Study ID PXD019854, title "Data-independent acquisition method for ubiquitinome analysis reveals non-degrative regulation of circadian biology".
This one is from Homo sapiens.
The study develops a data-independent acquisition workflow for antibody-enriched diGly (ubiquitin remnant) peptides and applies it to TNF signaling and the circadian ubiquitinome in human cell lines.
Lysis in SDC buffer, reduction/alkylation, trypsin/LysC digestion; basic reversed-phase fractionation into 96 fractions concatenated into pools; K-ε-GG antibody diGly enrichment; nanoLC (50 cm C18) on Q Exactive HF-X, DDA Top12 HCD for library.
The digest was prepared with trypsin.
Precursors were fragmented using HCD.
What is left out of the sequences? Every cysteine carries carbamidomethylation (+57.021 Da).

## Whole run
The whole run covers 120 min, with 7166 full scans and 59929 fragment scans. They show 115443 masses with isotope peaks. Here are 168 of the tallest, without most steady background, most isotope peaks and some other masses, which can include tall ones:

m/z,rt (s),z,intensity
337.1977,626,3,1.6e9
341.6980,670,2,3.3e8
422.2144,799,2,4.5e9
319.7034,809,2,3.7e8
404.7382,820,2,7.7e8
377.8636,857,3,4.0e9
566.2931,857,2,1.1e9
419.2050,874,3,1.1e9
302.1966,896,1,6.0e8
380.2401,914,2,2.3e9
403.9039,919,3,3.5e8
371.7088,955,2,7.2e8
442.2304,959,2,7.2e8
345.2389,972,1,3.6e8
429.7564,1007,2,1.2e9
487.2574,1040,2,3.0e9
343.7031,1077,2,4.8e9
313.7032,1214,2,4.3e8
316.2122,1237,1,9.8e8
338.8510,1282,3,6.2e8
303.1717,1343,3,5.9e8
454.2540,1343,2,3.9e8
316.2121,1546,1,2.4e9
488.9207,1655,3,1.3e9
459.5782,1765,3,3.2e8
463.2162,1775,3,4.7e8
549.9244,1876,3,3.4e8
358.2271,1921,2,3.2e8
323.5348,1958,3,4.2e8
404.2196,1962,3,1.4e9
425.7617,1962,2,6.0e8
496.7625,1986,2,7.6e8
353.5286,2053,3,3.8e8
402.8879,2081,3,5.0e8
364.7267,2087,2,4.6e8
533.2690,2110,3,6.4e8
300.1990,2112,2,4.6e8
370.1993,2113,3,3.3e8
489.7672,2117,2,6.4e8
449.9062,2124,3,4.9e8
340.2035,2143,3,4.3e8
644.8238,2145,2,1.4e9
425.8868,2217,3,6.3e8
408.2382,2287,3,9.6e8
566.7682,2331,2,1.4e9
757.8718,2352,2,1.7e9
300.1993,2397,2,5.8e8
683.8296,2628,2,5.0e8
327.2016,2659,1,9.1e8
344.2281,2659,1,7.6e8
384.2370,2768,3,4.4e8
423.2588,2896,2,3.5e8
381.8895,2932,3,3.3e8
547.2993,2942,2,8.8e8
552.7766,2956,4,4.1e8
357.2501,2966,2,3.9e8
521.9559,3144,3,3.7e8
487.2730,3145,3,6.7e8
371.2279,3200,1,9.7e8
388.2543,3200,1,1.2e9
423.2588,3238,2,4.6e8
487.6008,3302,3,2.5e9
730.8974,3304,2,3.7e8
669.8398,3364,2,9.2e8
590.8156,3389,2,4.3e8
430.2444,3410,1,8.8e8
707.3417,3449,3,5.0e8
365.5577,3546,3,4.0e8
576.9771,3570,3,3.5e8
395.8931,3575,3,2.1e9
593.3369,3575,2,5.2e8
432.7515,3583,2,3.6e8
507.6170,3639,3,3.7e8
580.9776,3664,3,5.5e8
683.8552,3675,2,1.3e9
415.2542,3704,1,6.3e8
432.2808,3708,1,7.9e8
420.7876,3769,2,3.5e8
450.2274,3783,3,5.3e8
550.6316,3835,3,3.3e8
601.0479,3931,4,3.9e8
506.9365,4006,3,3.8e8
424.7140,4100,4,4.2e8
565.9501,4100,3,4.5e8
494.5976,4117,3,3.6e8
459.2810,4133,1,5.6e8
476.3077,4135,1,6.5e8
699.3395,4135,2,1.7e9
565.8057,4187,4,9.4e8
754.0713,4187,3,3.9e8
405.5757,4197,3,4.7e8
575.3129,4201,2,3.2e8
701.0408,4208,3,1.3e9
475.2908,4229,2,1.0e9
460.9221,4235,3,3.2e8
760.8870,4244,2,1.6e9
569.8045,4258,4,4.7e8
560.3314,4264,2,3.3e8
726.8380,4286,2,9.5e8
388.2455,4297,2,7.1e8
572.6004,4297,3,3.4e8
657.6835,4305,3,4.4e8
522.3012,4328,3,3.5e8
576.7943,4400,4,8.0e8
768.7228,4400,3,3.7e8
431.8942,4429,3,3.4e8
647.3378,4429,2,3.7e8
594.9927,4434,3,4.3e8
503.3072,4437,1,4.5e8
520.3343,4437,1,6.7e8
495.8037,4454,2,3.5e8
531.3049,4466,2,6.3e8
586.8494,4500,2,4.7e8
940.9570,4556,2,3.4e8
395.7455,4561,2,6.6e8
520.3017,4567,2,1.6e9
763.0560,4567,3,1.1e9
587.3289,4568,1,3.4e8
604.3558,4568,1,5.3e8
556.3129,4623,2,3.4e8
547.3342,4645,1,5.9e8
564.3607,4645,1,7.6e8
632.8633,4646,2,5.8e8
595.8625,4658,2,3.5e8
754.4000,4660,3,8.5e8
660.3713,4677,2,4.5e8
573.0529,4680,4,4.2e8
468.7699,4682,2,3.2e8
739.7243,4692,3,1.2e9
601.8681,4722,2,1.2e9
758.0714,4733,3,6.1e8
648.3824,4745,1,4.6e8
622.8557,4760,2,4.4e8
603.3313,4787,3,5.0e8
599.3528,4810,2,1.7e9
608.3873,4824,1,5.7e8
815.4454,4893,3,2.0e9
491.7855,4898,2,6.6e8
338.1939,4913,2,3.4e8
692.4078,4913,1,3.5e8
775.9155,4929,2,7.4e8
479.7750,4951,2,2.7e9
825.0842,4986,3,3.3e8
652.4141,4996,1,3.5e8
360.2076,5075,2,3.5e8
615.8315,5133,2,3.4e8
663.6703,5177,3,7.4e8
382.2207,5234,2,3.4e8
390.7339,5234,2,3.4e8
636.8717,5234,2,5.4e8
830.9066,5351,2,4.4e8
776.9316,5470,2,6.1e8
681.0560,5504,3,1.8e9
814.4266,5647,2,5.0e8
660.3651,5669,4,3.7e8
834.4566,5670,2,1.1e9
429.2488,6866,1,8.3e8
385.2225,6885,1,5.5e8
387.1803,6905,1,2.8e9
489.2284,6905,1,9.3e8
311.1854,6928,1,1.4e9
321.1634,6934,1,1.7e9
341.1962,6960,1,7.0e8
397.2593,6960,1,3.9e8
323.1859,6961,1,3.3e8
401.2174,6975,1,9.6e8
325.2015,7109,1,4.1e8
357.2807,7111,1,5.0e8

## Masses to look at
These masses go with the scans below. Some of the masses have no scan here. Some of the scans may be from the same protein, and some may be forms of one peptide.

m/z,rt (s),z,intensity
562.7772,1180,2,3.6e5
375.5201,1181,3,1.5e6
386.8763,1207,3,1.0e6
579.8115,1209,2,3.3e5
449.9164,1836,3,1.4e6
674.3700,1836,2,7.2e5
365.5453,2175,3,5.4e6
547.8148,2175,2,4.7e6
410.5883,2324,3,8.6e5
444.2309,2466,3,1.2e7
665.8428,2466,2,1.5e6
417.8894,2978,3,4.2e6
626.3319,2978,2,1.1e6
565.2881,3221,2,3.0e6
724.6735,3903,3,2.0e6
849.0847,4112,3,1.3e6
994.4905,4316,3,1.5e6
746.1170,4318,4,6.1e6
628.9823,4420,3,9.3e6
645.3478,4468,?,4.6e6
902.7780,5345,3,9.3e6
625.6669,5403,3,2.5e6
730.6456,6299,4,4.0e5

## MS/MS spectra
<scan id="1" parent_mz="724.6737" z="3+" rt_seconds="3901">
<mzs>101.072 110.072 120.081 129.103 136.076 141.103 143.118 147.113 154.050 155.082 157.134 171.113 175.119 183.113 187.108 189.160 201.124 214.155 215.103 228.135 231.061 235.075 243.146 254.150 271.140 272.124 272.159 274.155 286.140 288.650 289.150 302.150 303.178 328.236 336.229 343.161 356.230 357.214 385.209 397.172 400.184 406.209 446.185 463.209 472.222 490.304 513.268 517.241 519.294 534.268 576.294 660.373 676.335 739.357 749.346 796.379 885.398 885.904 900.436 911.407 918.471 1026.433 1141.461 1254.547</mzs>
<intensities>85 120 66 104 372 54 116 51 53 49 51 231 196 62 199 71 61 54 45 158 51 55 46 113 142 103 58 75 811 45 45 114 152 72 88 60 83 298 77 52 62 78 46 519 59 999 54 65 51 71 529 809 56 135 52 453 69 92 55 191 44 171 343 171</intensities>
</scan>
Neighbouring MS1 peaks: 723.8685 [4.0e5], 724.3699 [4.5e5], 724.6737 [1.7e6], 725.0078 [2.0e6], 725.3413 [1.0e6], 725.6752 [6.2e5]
Annotation: 286.14 -> b3+; 576.29 -> y4+; 463.21 -> y3+; 796.38 -> y6+; 136.08 -> Imm-Y; 1141.46 -> y9+; 357.21 -> a4+; 171.11 -> b2+; 187.11 -> internal-DV-CO; 175.12 -> y1+; 911.41 -> y7+; 1026.43 -> y8+; 1254.55 -> y10+; 228.14 -> internal-VQ; 303.18 -> y2+; 739.36 -> y5+; 143.12 -> a2+; 272.12 -> internal-GDV; 885.90 -> y13-H2O++ iso1; 101.07 -> Imm-Q; 356.23 -> internal-K[GG]I; 406.21 -> internal-YK[GG]; 385.21 -> b4+; 328.24 -> internal-K[GG]I-CO; 534.27 -> internal-QYK[GG]; 885.40 -> y13-H2O++; 400.18 -> internal-GDVQ; 343.16 -> internal-DVQ; 676.34 -> b6+; 513.27 -> b5+; 231.06 -> internal-DD; 519.29 -> internal-YK[GG]I; 446.19 -> y3-NH3+; 215.10 -> internal-DV; 288.65 -> y4++; 918.47 -> b7+
Shortlist:
1. LGDVQYK[GG]IDDDGYLCQR, probability 99%

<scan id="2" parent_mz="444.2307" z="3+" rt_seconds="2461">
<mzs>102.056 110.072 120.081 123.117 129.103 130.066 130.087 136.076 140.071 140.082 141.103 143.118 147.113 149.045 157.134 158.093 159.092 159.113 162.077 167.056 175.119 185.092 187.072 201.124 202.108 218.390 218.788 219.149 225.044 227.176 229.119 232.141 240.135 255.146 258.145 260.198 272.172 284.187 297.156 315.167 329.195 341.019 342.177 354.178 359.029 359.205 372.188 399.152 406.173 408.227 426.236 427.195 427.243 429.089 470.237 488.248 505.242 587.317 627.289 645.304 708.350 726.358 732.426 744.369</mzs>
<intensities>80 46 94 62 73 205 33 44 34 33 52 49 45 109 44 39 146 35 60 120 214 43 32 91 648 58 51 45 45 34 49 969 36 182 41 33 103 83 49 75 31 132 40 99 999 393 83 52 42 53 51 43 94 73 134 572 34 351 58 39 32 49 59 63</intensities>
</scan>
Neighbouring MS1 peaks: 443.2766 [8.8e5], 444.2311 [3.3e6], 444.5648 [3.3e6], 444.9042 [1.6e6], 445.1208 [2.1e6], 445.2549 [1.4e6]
Annotation: 488.25 -> y4+; 359.21 -> y3+; 587.32 -> y5+; 175.12 -> y1+; 255.15 -> y2-NH3+; 159.09 -> Imm-W; 470.24 -> y4-H2O+; 272.17 -> y2+; 354.18 -> b2-H2O+; 372.19 -> b2+; 102.06 -> a1+; 744.37 -> b5+; 627.29 -> b4-H2O+; 726.36 -> b5-H2O+; 342.18 -> y3-NH3+; 158.09 -> y1-NH3+; 645.30 -> b4+
Shortlist:
1. EK[GG]WSVVESPR, probability 99%

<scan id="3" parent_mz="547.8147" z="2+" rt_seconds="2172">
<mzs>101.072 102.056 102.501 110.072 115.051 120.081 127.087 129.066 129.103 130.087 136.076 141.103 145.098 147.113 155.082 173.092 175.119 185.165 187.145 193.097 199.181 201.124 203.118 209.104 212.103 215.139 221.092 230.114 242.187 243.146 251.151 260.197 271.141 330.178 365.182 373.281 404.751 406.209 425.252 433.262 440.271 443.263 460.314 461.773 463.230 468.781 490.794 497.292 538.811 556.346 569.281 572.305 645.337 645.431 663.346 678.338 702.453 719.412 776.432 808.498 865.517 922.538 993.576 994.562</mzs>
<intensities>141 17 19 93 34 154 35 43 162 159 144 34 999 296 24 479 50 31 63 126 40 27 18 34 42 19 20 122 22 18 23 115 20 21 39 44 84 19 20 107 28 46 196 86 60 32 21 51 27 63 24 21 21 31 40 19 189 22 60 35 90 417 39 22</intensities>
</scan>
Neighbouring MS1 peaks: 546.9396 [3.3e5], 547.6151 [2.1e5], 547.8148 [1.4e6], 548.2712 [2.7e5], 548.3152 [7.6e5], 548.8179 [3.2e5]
Annotation: 145.10 -> a2+; 173.09 -> b2+; 922.54 -> y7+; 147.11 -> y1+; 460.31 -> y4+; 702.45 -> y5+; 129.10 -> y1-H2O+; 130.09 -> y1-NH3+; 136.08 -> Imm-Y; 101.07 -> internal-AG-CO; 193.10 -> internal-GY-CO; 230.11 -> b3+; 260.20 -> y2+; 433.26 -> y6++; 865.52 -> y6+; 461.77 -> y7++; 556.35 -> internal-K[GG]SLL; 463.23 -> internal-GYK[GG]; 497.29 -> y8++; 443.26 -> internal-K[GG]SL; 373.28 -> y3+; 129.07 -> internal-AG; 212.10 -> b3-H2O+; 993.58 -> y8+; 538.81 -> p-H2O++; 201.12 -> internal-SL; 155.08 -> b2-H2O+; 242.19 -> y2-H2O+; 330.18 -> internal-K[GG]S; 425.25 -> internal-K[GG]SL-H2O; 221.09 -> internal-GY; 406.21 -> internal-YK[GG]
Shortlist:
1. TAGYK[GG]SLLK, probability 99%

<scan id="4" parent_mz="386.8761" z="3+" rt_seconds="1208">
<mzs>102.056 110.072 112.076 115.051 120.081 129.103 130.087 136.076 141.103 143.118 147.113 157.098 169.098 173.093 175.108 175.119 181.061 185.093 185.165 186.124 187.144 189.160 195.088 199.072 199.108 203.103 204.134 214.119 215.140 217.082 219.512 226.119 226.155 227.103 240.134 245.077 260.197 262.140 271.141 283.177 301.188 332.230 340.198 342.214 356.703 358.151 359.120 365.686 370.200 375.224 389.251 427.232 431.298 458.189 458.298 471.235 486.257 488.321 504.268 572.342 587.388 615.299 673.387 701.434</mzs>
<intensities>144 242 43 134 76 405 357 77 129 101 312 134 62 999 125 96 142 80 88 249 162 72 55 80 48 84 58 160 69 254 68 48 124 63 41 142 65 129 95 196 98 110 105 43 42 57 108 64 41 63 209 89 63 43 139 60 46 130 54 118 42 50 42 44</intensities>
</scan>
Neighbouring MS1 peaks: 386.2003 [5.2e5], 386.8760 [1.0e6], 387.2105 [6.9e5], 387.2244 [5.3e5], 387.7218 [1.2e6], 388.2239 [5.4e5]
Annotation: 129.10 -> y1-H2O+; 130.09 -> y1-NH3+; 147.11 -> y1+; 217.08 -> a2+; 389.25 -> y2+; 102.06 -> Imm-E; 245.08 -> b2+; 488.32 -> y3+; 359.12 -> b3+; 427.23 -> internal-NVNV; 701.43 -> y5+; 458.19 -> b4+; 587.39 -> y4+
Shortlist:
1. DENVNVVK[GG]K, probability 98%

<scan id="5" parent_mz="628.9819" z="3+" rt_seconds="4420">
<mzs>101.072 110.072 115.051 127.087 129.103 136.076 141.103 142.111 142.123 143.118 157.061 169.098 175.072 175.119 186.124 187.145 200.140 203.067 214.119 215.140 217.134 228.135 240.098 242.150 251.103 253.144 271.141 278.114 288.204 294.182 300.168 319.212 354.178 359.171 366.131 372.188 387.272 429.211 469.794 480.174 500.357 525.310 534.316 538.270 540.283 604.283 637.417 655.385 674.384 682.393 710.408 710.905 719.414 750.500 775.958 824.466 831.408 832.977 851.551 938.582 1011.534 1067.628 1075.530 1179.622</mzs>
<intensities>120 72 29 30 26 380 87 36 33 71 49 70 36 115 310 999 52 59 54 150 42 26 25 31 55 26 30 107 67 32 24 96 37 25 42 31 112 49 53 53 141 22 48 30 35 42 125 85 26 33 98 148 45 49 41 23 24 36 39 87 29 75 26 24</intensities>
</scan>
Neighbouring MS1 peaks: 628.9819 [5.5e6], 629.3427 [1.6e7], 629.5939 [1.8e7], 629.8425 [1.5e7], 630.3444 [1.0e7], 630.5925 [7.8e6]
Annotation: 136.08 -> Imm-Y; 186.12 -> a2+; 214.12 -> b2+; 604.28 -> y4+; 540.28 -> y4-CH4SO+; 294.18 -> y2+; 538.27 -> y8++; 271.14 -> b3+; 1011.53 -> y8-CH4SO+; 129.10 -> y1-H2O+; 1075.53 -> y8+; 831.41 -> y6+; 1179.62 -> y10-CH4SO+
Shortlist:
1. NVGK[GG]EPAPFNLYM[Oxidation]FK, probability 90%

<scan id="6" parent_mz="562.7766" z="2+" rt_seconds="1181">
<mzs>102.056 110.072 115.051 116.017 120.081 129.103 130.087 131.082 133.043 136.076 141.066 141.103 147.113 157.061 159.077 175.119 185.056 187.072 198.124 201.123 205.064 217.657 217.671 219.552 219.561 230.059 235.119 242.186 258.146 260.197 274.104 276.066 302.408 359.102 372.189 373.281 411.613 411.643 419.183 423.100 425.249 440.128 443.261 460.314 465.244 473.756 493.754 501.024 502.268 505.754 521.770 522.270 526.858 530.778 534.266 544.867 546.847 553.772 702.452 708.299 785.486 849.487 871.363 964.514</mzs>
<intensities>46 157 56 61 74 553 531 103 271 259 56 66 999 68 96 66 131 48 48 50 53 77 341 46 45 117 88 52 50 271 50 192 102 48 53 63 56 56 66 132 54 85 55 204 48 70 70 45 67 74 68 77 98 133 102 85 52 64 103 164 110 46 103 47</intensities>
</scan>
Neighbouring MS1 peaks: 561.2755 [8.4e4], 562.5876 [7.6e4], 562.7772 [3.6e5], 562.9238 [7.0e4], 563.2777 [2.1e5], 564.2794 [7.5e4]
Annotation: 147.11 -> y1+; 129.10 -> y1-H2O+; 130.09 -> y1-NH3+; 133.04 -> a1+; 260.20 -> y2+; 460.31 -> y4+; 276.07 -> b2+; 530.78 -> p-CH4SO++; 423.10 -> b3+; 785.49 -> y6-CH4SO+; 702.45 -> y5+; 473.76 -> y7-H2O++; 553.77 -> p-H2O++; 373.28 -> y3+; 443.26 -> internal-K[GG]SI; 425.25 -> y6++; 242.19 -> y2-H2O+; 359.10 -> b3-CH4SO+; 964.51 -> y7+; 849.49 -> y6+
Shortlist:
1. CDM[Oxidation]K[GG]SIIK, probability 99%

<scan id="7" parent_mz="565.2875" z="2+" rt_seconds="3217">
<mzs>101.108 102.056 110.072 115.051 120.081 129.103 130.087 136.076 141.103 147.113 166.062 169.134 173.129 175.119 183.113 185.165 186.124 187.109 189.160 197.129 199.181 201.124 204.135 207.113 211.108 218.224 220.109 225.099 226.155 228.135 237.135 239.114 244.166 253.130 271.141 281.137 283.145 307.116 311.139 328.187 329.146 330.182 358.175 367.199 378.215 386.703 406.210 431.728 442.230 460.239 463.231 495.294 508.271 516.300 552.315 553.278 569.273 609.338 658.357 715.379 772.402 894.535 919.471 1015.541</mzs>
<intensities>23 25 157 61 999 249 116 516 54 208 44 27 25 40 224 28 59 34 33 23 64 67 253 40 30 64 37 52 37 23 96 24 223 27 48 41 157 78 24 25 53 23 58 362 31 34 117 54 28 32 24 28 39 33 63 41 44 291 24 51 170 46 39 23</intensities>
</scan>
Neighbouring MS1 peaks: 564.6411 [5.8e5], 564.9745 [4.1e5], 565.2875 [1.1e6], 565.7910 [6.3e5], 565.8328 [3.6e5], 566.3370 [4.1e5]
Annotation: 120.08 -> Imm-F; 136.08 -> Imm-Y; 367.20 -> y3+; 609.34 -> y4+; 204.14 -> y2+; 129.10 -> y1-H2O+; 183.11 -> a2+; 147.11 -> y1+; 772.40 -> y5+; 283.15 -> internal-FY-CO; 406.21 -> internal-YK[GG]; 130.09 -> y1-NH3+; 186.12 -> y2-H2O+; 358.18 -> b3+; 569.27 -> internal-YK[GG]Y; 553.28 -> internal-FYK[GG]; 919.47 -> y6+; 187.11 -> y2-NH3+; 386.70 -> y5++; 460.24 -> y6++; 378.22 -> internal-YK[GG]-CO; 211.11 -> b2+; 463.23 -> internal-K[GG]YG; 311.14 -> internal-FY; 330.18 -> a3+; 101.11 -> Imm-K
Shortlist:
1. [Gln->pyro-Glu]-QVFYK[GG]YGK, probability 99%

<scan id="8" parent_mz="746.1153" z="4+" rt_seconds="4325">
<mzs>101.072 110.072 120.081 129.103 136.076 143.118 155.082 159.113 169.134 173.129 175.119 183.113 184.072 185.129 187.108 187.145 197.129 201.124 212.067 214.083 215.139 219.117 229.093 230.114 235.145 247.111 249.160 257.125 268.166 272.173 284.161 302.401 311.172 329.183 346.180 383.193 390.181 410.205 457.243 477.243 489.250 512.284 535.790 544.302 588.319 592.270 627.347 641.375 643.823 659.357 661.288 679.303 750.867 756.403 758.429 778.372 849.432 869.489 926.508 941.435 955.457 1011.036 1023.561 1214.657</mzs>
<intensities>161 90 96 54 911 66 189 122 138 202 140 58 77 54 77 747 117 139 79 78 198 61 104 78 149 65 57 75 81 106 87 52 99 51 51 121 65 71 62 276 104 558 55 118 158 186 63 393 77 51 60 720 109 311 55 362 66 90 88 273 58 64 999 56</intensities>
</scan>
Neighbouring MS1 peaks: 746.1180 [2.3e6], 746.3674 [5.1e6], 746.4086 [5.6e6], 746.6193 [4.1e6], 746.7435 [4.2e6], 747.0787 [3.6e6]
Annotation: 136.08 -> Imm-Y; 679.30 -> y6+; 778.37 -> y7+; 477.24 -> y4+; 941.44 -> y8+; 592.27 -> y5+; 175.12 -> y1+; 383.19 -> internal-AVDP; 750.87 -> b12++; 229.09 -> b2+; 110.07 -> Imm-H; 284.16 -> internal-PVS; 212.07 -> b2-NH3+; 643.82 -> b10++; 661.29 -> y6-H2O+; 955.46 -> b17-H2O++
Shortlist:
1. NNPAHK[GG]YYLAVDPVSGSLYVSDTNSR, probability 90%

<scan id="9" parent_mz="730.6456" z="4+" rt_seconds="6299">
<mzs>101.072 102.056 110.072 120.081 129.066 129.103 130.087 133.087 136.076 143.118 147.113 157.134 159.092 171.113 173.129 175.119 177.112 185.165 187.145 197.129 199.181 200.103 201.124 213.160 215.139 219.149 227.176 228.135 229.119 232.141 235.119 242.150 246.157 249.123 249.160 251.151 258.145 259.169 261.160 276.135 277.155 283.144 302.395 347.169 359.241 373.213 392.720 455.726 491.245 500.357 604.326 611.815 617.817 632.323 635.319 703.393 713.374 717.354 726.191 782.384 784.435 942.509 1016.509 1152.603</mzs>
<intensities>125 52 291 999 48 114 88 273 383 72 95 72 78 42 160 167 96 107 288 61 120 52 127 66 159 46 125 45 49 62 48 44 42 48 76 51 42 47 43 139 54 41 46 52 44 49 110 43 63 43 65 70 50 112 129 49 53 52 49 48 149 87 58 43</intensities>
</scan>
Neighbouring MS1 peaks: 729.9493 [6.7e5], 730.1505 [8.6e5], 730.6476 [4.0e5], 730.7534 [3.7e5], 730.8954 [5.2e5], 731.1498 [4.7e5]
Annotation: 120.08 -> Imm-F; 110.07 -> Imm-H; 175.12 -> y1+; 784.44 -> y7+; 635.32 -> b6+; 101.07 -> Imm-Q; 392.72 -> y7++; 942.51 -> y9+; 611.82 -> b11++; 491.25 -> b9++; 102.06 -> Imm-E; 782.38 -> b7+; 235.12 -> b2+; 359.24 -> y3+; 455.73 -> b8++; 1152.60 -> y11-H2O+; 246.16 -> y2+
Shortlist:
1. HPASLEFQAQITTLLVDLGTPQAEIAR, probability 90%

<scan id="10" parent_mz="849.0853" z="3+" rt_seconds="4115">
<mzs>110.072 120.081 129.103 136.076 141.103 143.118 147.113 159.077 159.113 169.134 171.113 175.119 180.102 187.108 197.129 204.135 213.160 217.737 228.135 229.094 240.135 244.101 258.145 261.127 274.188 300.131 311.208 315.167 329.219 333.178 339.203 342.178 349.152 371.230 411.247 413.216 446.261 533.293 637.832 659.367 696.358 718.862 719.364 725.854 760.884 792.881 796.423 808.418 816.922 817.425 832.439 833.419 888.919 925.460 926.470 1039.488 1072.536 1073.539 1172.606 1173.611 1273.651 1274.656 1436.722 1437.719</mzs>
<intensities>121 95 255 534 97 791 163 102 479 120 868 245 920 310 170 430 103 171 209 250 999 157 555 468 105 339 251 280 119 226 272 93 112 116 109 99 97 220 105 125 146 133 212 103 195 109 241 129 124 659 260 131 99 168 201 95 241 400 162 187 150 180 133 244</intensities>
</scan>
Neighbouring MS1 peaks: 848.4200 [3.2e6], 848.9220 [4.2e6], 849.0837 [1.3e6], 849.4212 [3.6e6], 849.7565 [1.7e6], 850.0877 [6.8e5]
Annotation: 240.14 -> b3-H2O+; 171.11 -> b2+; 143.12 -> a2+; 258.15 -> b3+; 136.08 -> Imm-Y; 204.14 -> y2+; 300.13 -> internal-NNA; 187.11 -> y2-NH3+; 315.17 -> y3-H2O+; 339.20 -> b4-H2O+; 129.10 -> y1-H2O+; 229.09 -> internal-NN; 333.18 -> y3+; 533.29 -> y5+; 228.14 -> internal-LN; 147.11 -> y1+; 696.36 -> y6+; 833.42 -> y7+; 110.07 -> Imm-H; 371.23 -> internal-ASVL; 349.15 -> internal-NAY; 213.16 -> internal-VL; 725.85 -> y11++; 159.08 -> internal-AS; 888.92 -> y13++; 413.22 -> internal-LNNA; 446.26 -> y4+; 342.18 -> internal-LNN
Shortlist:
1. VASVLNNAYYLDK[GG]M[Oxidation]HYSIEGK, probability 99%
Looks chimeric with: IM[Oxidation]YTVFEHTFHVR, charge 2, m/z 848.42; its peaks: 175.12 -> y1+; 261.13 -> b2+; 274.19 -> y2+; 411.25 -> y3+; 659.37 -> y5+; 796.42 -> y6+; 925.46 -> y7+; 1072.54 -> y8+

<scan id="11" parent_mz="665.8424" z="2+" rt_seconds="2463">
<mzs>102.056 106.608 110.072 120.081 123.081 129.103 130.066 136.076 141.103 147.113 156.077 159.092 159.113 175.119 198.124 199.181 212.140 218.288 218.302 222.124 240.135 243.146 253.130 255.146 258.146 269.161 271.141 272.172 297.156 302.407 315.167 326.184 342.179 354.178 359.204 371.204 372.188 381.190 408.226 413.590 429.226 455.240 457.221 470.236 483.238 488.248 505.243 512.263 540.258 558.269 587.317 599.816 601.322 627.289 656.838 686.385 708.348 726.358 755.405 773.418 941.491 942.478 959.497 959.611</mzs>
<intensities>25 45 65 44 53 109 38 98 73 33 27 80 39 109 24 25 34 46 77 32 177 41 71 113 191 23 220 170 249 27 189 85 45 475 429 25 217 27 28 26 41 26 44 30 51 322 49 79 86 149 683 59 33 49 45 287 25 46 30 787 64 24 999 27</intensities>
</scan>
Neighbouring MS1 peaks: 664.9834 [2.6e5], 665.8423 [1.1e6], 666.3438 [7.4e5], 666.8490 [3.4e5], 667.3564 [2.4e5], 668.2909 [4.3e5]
The same neutral mass as scan 2, at another charge and at about the same time. Recurring here: scan 2's b2+, y1+, y2+, y3+, y4+ and y5+.
Annotation: 959.50 -> y8+; 773.42 -> y7+; 587.32 -> y5+; 354.18 -> b2-H2O+; 359.20 -> y3+; 488.25 -> y4+; 686.39 -> y6+; 372.19 -> b2+; 272.17 -> y2+; 558.27 -> b3+; 255.15 -> y2-NH3+; 175.12 -> y1+; 540.26 -> b3-H2O+; 159.09 -> Imm-W; 941.49 -> y8-H2O+; 627.29 -> b4-H2O+; 726.36 -> b5-H2O+; 342.18 -> y3-NH3+; 656.84 -> p-H2O++; 429.23 -> internal-K[GG]W; 601.32 -> y9++; 755.41 -> y7-H2O+; 470.24 -> y4-H2O+; 102.06 -> a1+; 942.48 -> y8-NH3+
Shortlist:
1. EK[GG]WSVVESPR, probability 99%

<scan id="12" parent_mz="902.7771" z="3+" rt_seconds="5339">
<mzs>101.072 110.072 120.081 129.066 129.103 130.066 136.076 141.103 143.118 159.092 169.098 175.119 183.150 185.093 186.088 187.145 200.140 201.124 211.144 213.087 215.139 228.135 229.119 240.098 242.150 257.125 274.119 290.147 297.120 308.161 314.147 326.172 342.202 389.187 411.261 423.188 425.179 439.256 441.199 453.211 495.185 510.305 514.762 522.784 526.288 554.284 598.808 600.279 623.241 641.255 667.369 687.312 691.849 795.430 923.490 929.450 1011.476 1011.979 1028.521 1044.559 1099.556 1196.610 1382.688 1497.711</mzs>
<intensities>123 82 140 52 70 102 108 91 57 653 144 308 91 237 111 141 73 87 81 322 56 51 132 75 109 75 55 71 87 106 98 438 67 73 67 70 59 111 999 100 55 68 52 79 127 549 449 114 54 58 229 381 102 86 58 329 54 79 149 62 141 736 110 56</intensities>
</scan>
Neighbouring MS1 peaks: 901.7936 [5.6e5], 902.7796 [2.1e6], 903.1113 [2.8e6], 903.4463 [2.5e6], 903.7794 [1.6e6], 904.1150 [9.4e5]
Annotation: 441.20 -> b4+; 1196.61 -> y9+; 159.09 -> Imm-W; 554.28 -> b5+; 598.81 -> y9++; 326.17 -> b3+; 687.31 -> y5+; 929.45 -> y6+; 213.09 -> b2+; 175.12 -> y1+; 185.09 -> a2+; 667.37 -> b6+; 1028.52 -> y7+; 169.10 -> internal-PA; 1099.56 -> y8+; 120.08 -> Imm-F; 229.12 -> internal-LD; 526.29 -> a5+; 101.07 -> Imm-Q; 600.28 -> y4+; 186.09 -> internal-QG; 439.26 -> internal-PLDI; 1382.69 -> y10+; 242.15 -> internal-IQ; 136.08 -> Imm-Y; 308.16 -> b3-H2O+; 691.85 -> y10++; 453.21 -> y3+; 314.15 -> internal-QQG; 183.15 -> internal-PL-CO; 141.10 -> internal-PA-CO; 201.12 -> internal-LD-CO; 795.43 -> b7+; 211.14 -> internal-PL; 1011.98 -> y16-NH3++; 257.13 -> internal-QQ; 290.15 -> y2+; 423.19 -> b4-H2O+; 510.31 -> internal-PAVK[GG]; 342.20 -> internal-LDI; 923.49 -> b8+; 1497.71 -> y11+; 514.76 -> y7++
Shortlist:
1. DPLDIIQQGQTDWPAVK[GG]SFYDR, probability 99%

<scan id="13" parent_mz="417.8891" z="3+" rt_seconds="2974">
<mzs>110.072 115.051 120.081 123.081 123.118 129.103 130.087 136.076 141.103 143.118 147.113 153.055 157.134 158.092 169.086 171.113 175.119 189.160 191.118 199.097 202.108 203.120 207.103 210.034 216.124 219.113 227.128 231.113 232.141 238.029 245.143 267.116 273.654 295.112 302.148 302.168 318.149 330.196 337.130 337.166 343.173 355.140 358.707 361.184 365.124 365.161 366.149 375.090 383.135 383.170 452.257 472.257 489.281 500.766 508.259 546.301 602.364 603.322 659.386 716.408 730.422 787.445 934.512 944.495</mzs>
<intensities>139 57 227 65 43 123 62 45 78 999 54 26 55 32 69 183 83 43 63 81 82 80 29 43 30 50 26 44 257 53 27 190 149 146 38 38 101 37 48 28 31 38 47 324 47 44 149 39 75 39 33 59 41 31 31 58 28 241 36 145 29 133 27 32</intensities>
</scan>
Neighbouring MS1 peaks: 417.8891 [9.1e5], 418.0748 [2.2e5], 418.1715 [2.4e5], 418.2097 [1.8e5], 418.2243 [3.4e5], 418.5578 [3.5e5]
Annotation: 143.12 -> a2+; 361.18 -> y3+; 232.14 -> y2+; 603.32 -> y4+; 120.08 -> Imm-F; 267.12 -> internal-M[Oxidation]F-CO; 171.11 -> b2+; 366.15 -> internal-M[Oxidation]FA; 295.11 -> internal-M[Oxidation]F; 716.41 -> y5+; 787.45 -> y6+; 318.15 -> b3+; 175.12 -> y1+; 191.12 -> internal-FA-CO; 472.26 -> b5-CH4SO+; 219.11 -> internal-FA; 358.71 -> y5++; 302.17 -> y4++; 158.09 -> y1-NH3+; 343.17 -> y3-H2O+; 934.51 -> y7+
Shortlist:
1. GIM[Oxidation]FAIK[GG]EGR, probability 99%

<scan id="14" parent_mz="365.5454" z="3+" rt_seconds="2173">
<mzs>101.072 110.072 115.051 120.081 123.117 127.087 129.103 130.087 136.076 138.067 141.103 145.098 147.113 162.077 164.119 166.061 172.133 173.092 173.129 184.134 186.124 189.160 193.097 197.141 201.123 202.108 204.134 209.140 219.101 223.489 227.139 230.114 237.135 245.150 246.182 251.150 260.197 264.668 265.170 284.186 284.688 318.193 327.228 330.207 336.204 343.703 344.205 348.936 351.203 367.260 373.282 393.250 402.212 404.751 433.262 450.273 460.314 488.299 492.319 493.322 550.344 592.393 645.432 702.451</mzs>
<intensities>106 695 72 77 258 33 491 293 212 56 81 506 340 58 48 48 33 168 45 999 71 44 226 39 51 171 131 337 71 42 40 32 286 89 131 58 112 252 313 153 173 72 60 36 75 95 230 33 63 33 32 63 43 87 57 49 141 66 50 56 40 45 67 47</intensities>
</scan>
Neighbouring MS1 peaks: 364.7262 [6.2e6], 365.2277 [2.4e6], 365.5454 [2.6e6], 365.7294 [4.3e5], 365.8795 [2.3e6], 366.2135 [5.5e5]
The same neutral mass as scan 3, at another charge and at about the same time. Recurring here: that scan's b2+, b3+, y1+, y2+, y3+, y4+, y5+ and y6++.
Annotation: 145.10 -> a2+; 129.10 -> y1-H2O+; 147.11 -> y1+; 130.09 -> y1-NH3+; 136.08 -> Imm-Y; 173.09 -> b2+; 460.31 -> y4+; 260.20 -> y2+; 433.26 -> y6++; 702.45 -> y5+; 230.11 -> b3+; 373.28 -> y3+
Shortlist:
1. TAGYK[GG]SLLK, probability 99%

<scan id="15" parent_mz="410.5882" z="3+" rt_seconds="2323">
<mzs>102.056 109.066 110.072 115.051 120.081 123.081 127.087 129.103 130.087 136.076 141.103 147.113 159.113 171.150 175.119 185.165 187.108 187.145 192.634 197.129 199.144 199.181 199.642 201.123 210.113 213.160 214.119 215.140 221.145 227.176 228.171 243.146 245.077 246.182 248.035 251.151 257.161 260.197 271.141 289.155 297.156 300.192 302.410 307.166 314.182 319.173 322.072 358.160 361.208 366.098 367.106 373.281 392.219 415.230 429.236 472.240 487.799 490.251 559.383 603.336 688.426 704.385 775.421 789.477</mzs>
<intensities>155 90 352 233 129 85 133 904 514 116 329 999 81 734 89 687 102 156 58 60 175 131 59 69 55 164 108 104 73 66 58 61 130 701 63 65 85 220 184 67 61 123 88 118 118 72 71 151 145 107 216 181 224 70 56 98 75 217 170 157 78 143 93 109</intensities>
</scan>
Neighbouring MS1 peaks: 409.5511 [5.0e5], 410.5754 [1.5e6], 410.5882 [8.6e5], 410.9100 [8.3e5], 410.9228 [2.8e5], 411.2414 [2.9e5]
Annotation: 147.11 -> y1+; 129.10 -> y1-H2O+; 171.15 -> a2+; 130.09 -> y1-NH3+; 260.20 -> y2+; 373.28 -> y3+; 199.14 -> b2+; 559.38 -> y5+; 187.15 -> y3++; 102.06 -> Imm-E; 300.19 -> internal-SVL; 789.48 -> y7+; 688.43 -> y6+; 221.15 -> b3++; 429.24 -> internal-ESVL
Shortlist:
1. VVK[GG]TESVLIK, probability 90%

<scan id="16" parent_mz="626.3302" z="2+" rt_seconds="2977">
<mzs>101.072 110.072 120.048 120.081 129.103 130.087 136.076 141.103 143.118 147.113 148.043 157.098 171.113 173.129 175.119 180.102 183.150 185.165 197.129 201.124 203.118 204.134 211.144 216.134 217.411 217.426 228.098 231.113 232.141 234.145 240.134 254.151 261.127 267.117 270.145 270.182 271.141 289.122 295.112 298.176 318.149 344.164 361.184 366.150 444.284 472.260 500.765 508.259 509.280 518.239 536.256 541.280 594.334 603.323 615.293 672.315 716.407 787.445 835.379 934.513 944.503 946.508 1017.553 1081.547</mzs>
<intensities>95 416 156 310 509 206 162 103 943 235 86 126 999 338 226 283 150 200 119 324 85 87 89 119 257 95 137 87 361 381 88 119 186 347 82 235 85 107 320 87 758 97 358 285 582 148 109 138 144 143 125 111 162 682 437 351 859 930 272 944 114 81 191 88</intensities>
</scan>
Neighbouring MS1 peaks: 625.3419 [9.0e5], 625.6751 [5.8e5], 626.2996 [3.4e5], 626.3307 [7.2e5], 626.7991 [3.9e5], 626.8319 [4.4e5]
The same neutral mass as scan 13, at another charge and at about the same time. Shared peaks include scan 13's b3+, y1+, y2+, y3+, y4+, y5+, y6+ and y7+.
Annotation: 171.11 -> b2+; 934.51 -> y7+; 143.12 -> a2+; 787.45 -> y6+; 716.41 -> y5+; 318.15 -> b3+; 603.32 -> y4+; 232.14 -> y2+; 361.18 -> y3+; 267.12 -> internal-M[Oxidation]F-CO; 295.11 -> internal-M[Oxidation]F; 120.08 -> Imm-F; 366.15 -> internal-M[Oxidation]FA; 175.12 -> y1+; 1017.55 -> y8-CH4SO+; 261.13 -> internal-IM[Oxidation]; 594.33 -> p-CH4SO++; 472.26 -> b5-CH4SO+; 509.28 -> y8-CH4SO++; 508.26 -> a5+; 536.26 -> b5+; 254.15 -> b3-CH4SO+; 541.28 -> y8++; 1081.55 -> y8+
Shortlist:
1. GIM[Oxidation]FAIK[GG]EGR, probability 99%
Looks chimeric with: GVLM[Oxidation]YGPPGCGK, charge 2, m/z 626.30; its peaks: 147.11 -> y1+; 157.10 -> b2+; 204.13 -> y2+; 270.18 -> b3+; 518.24 -> y5+; 615.29 -> y6+; 672.32 -> y7+; 835.38 -> y8+

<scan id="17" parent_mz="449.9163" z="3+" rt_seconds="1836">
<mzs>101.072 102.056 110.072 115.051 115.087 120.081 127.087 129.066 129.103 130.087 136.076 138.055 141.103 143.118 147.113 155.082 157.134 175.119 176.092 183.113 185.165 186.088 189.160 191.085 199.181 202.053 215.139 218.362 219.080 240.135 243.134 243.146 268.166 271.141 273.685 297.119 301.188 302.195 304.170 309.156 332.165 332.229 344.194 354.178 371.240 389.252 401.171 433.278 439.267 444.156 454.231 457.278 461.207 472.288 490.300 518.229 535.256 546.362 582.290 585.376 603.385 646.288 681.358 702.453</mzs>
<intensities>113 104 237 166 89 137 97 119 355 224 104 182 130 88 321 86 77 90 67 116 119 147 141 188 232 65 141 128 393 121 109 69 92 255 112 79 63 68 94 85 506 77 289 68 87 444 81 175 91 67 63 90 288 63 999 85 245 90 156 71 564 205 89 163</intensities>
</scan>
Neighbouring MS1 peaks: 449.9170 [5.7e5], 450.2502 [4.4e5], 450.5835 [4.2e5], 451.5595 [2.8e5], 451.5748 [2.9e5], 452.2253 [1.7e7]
Annotation: 490.30 -> y3+; 603.39 -> y4+; 332.17 -> b3+; 389.25 -> y2+; 219.08 -> b2+; 129.10 -> y1-H2O+; 147.11 -> y1+; 344.19 -> internal-TK[GG]; 461.21 -> b4+; 130.09 -> y1-NH3+; 646.29 -> b6+; 191.09 -> a2+; 702.45 -> y5+; 582.29 -> b6-CH4SO+; 186.09 -> internal-GQ; 215.14 -> internal-IT; 101.07 -> Imm-Q; 243.13 -> internal-LE; 102.06 -> Imm-E; 304.17 -> a3+; 268.17 -> b3-CH4SO+; 439.27 -> internal-ITK[GG]-H2O; 457.28 -> internal-ITK[GG]; 681.36 -> b7-CH4SO+; 371.24 -> y2-H2O+; 155.08 -> b2-CH4SO+; 518.23 -> b5+; 585.38 -> y4-H2O+; 302.20 -> y4++; 454.23 -> b5-CH4SO+; 472.29 -> y3-H2O+
Shortlist:
1. M[Oxidation]ALEGQVITK[GG]K, probability 99%

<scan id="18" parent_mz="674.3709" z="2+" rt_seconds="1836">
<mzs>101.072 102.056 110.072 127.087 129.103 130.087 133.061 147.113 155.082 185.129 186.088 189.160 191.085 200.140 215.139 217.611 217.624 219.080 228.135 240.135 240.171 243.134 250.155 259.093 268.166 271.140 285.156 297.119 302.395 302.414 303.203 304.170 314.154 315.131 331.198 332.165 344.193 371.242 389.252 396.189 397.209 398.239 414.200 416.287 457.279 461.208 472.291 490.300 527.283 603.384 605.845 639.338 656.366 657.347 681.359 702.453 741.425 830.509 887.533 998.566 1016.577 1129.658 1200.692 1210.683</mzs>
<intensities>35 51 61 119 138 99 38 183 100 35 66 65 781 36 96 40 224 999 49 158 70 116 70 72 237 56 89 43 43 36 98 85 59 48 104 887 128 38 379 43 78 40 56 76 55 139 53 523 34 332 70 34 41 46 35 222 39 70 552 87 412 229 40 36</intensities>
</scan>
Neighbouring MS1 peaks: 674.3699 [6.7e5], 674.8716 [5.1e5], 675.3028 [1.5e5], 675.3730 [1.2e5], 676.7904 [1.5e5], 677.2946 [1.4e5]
Same neutral mass as scan 17, in a different charge state and at about the same time. Shared peaks include scan 17's b2+, b3+, b4+, y1+, y2+, y3+, y4+ and y5+.
Annotation: 219.08 -> b2+; 332.17 -> b3+; 191.09 -> a2+; 887.53 -> y7+; 490.30 -> y3+; 1016.58 -> y8+; 389.25 -> y2+; 603.38 -> y4+; 268.17 -> b3-CH4SO+; 1129.66 -> y9+; 702.45 -> y5+; 147.11 -> y1+; 461.21 -> b4+; 129.10 -> y1-H2O+; 344.19 -> internal-TK[GG]; 243.13 -> internal-LE; 155.08 -> b2-CH4SO+; 130.09 -> y1-NH3+; 215.14 -> internal-IT; 285.16 -> internal-GQV; 998.57 -> y8-H2O+; 304.17 -> a3+; 397.21 -> b4-CH4SO+; 830.51 -> y6+; 186.09 -> internal-GQ; 314.15 -> b3-H2O+; 414.20 -> internal-EGQV; 457.28 -> internal-ITK[GG]; 472.29 -> y3-H2O+; 102.06 -> Imm-E; 228.14 -> internal-QV; 315.13 -> internal-EGQ; 297.12 -> internal-EGQ-H2O; 1200.69 -> y10+; 398.24 -> internal-GQVI; 371.24 -> y2-H2O+; 200.14 -> internal-QV-CO; 681.36 -> b7-CH4SO+; 101.07 -> Imm-Q; 185.13 -> internal-AL
Shortlist:
1. M[Oxidation]ALEGQVITK[GG]K, probability 99%

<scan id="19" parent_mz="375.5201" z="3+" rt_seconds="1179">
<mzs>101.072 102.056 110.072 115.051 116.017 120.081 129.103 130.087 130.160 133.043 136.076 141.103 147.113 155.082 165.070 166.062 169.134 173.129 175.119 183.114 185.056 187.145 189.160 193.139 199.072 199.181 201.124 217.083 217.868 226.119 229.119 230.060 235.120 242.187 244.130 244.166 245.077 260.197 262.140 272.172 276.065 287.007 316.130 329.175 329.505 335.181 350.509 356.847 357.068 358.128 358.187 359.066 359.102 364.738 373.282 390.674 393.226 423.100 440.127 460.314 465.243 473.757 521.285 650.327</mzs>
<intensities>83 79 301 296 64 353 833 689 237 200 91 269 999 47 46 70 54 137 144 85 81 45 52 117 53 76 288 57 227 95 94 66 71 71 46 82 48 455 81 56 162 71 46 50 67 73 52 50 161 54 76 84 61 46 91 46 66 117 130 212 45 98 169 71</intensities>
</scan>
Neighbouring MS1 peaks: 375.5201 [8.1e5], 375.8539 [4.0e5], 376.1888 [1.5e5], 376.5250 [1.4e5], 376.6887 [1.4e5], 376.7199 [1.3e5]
The same neutral mass as scan 6, at another charge and at about the same time. The peaks in common include that scan's b2+, b3+, y1+, y2+, y3+ and y4+.
Annotation: 147.11 -> y1+; 129.10 -> y1-H2O+; 130.09 -> y1-NH3+; 260.20 -> y2+; 460.31 -> y4+; 133.04 -> a1+; 276.07 -> b2+; 423.10 -> b3+; 473.76 -> y7-H2O++; 373.28 -> y3+; 242.19 -> y2-H2O+; 359.10 -> b3-CH4SO+; 187.15 -> y3++
Shortlist:
1. CDM[Oxidation]K[GG]SIIK, probability 99%

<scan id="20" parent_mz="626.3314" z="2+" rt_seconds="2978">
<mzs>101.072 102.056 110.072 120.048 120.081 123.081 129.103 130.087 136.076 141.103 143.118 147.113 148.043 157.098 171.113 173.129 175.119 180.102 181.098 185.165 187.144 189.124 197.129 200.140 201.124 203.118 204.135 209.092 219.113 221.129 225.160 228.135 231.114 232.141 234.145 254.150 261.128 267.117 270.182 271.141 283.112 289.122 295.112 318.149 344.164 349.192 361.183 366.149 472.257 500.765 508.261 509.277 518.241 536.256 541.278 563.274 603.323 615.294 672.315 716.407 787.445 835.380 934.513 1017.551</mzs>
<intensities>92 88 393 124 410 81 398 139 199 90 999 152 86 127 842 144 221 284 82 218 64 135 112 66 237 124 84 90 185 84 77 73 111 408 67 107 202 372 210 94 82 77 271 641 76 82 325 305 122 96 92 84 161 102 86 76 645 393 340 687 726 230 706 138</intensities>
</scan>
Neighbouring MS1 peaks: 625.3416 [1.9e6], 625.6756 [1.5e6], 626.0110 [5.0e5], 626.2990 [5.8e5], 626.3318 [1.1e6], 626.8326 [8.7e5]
Same precursor as scan 16 and at about the same time. The peaks in common include scan 16's y1+, y2+, y3+, y4+, y5+, y6+, y7+ and y8++.
Annotation: 143.12 -> a2+; 171.11 -> b2+; 787.45 -> y6+; 934.51 -> y7+; 716.41 -> y5+; 603.32 -> y4+; 318.15 -> b3+; 120.08 -> Imm-F; 232.14 -> y2+; 267.12 -> internal-M[Oxidation]F-CO; 361.18 -> y3+; 366.15 -> internal-M[Oxidation]FA; 295.11 -> internal-M[Oxidation]F; 175.12 -> y1+; 261.13 -> internal-IM[Oxidation]; 219.11 -> internal-FA; 518.24 -> b5-H2O+; 1017.55 -> y8-CH4SO+; 472.26 -> b5-CH4SO+; 254.15 -> b3-CH4SO+; 536.26 -> b5+; 508.26 -> a5+; 102.06 -> Imm-E; 541.28 -> y8++; 509.28 -> y8-CH4SO++
Shortlist:
1. GIM[Oxidation]FAIK[GG]EGR, probability 99%
Looks chimeric with: GVLM[Oxidation]YGPPGCGK, charge 2, m/z 626.30; its peaks: 147.11 -> y1+; 157.10 -> b2+; 204.14 -> y2+; 270.18 -> b3+; 615.29 -> y6+; 672.32 -> y7+; 835.38 -> y8+

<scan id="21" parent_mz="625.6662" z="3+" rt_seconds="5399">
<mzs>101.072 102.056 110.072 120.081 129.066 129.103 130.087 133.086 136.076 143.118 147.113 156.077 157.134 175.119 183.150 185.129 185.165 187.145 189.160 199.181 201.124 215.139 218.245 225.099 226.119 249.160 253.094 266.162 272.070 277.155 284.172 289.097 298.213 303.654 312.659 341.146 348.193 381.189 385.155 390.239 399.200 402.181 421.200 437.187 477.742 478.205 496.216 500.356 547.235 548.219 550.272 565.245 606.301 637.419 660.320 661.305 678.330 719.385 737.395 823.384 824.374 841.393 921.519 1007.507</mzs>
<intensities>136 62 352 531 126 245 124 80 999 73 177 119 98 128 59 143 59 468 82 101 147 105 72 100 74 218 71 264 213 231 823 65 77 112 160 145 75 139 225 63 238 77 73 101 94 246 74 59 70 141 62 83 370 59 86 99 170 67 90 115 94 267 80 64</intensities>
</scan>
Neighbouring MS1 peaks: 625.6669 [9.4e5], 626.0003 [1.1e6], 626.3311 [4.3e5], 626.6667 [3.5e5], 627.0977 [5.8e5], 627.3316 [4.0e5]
Annotation: 136.08 -> Imm-Y; 284.17 -> y2+; 110.07 -> Imm-H; 841.39 -> b6+; 266.16 -> y2-H2O+; 478.21 -> internal-PQN[Deamidated]H; 129.10 -> y1-H2O+; 399.20 -> y3+; 277.16 -> internal-LY; 385.16 -> b3-NH3+; 249.16 -> internal-LY-CO; 272.07 -> b2-NH3+; 147.11 -> y1+; 678.33 -> b5+; 312.66 -> y5++; 341.15 -> internal-PQN[Deamidated]; 185.13 -> internal-LA; 548.22 -> b4-NH3+; 381.19 -> y3-H2O+; 101.07 -> a1+; 130.09 -> y1-NH3+; 823.38 -> b6-H2O+; 437.19 -> internal-CLY; 225.10 -> internal-N[Deamidated]H-CO; 661.31 -> b5-NH3+; 157.13 -> internal-LA-CO; 824.37 -> b6-NH3+; 737.40 -> y6+; 660.32 -> b5-H2O+; 565.25 -> b4+; 921.52 -> y8+; 402.18 -> b3+; 298.21 -> internal-LAL; 348.19 -> internal-YLA; 226.12 -> internal-PQ; 253.09 -> internal-N[Deamidated]H; 547.24 -> b4-H2O+; 289.10 -> b2+; 1007.51 -> b8-H2O+; 390.24 -> internal-LYL; 550.27 -> internal-CLYL
Shortlist:
1. QCLYLYLALLPQN[Deamidated]HK, probability 98%

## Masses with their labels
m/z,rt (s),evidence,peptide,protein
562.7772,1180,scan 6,CDM[Oxidation]K[GG]SIIK,SYMPK
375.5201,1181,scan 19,CDM[Oxidation]K[GG]SIIK,SYMPK
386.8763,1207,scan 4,DENVNVVK[GG]K,SYMPK
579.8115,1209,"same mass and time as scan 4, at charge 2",DENVNVVK[GG]K,SYMPK
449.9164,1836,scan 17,M[Oxidation]ALEGQVITK[GG]K,TENM2
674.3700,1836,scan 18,M[Oxidation]ALEGQVITK[GG]K,TENM2
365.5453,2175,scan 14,TAGYK[GG]SLLK,TENM2
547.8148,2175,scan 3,TAGYK[GG]SLLK,TENM2
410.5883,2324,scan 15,VVK[GG]TESVLIK,SYMPK
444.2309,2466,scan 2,EK[GG]WSVVESPR,TENM2
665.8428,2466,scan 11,EK[GG]WSVVESPR,TENM2
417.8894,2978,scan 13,GIM[Oxidation]FAIK[GG]EGR,TENM2
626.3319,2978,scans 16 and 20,GIM[Oxidation]FAIK[GG]EGR,TENM2
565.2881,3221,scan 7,[Gln->pyro-Glu]-QVFYK[GG]YGK,TENM2
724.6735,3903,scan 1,LGDVQYK[GG]IDDDGYLCQR,TENM2
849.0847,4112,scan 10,VASVLNNAYYLDK[GG]M[Oxidation]HYSIEGK,TENM2
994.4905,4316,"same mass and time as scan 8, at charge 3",NNPAHK[GG]YYLAVDPVSGSLYVSDTNSR,TENM2
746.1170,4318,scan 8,NNPAHK[GG]YYLAVDPVSGSLYVSDTNSR,TENM2
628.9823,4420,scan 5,NVGK[GG]EPAPFNLYM[Oxidation]FK,TENM2
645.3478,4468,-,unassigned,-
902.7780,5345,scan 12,DPLDIIQQGQTDWPAVK[GG]SFYDR,TENM2
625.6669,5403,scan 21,QCLYLYLALLPQN[Deamidated]HK,SYMPK
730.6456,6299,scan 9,HPASLEFQAQITTLLVDLGTPQAEIAR,SYMPK

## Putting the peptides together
- Scans 1, 2, 3, 5, 7, 8, 10, 11, 12, 13, 14, 16, 17, 18 and 20: 10 peptides of Teneurin-2 (TENM2, Q9NT68). These scans cover residues 516-525, 884-905, 1076-1084, 1283-1308, 2017-2024, 2257-2273, 2447-2461, 2538-2548, 2571-2580 and 2596-2616 of its 2774 residues.
- Scans 4, 6, 9, 15, 19 and 21: 5 peptides of Symplekin (SYMPK, Q92797). These scans cover residues 120-128, 311-337, 481-490, 789-803 and 957-964 of its 1274 residues.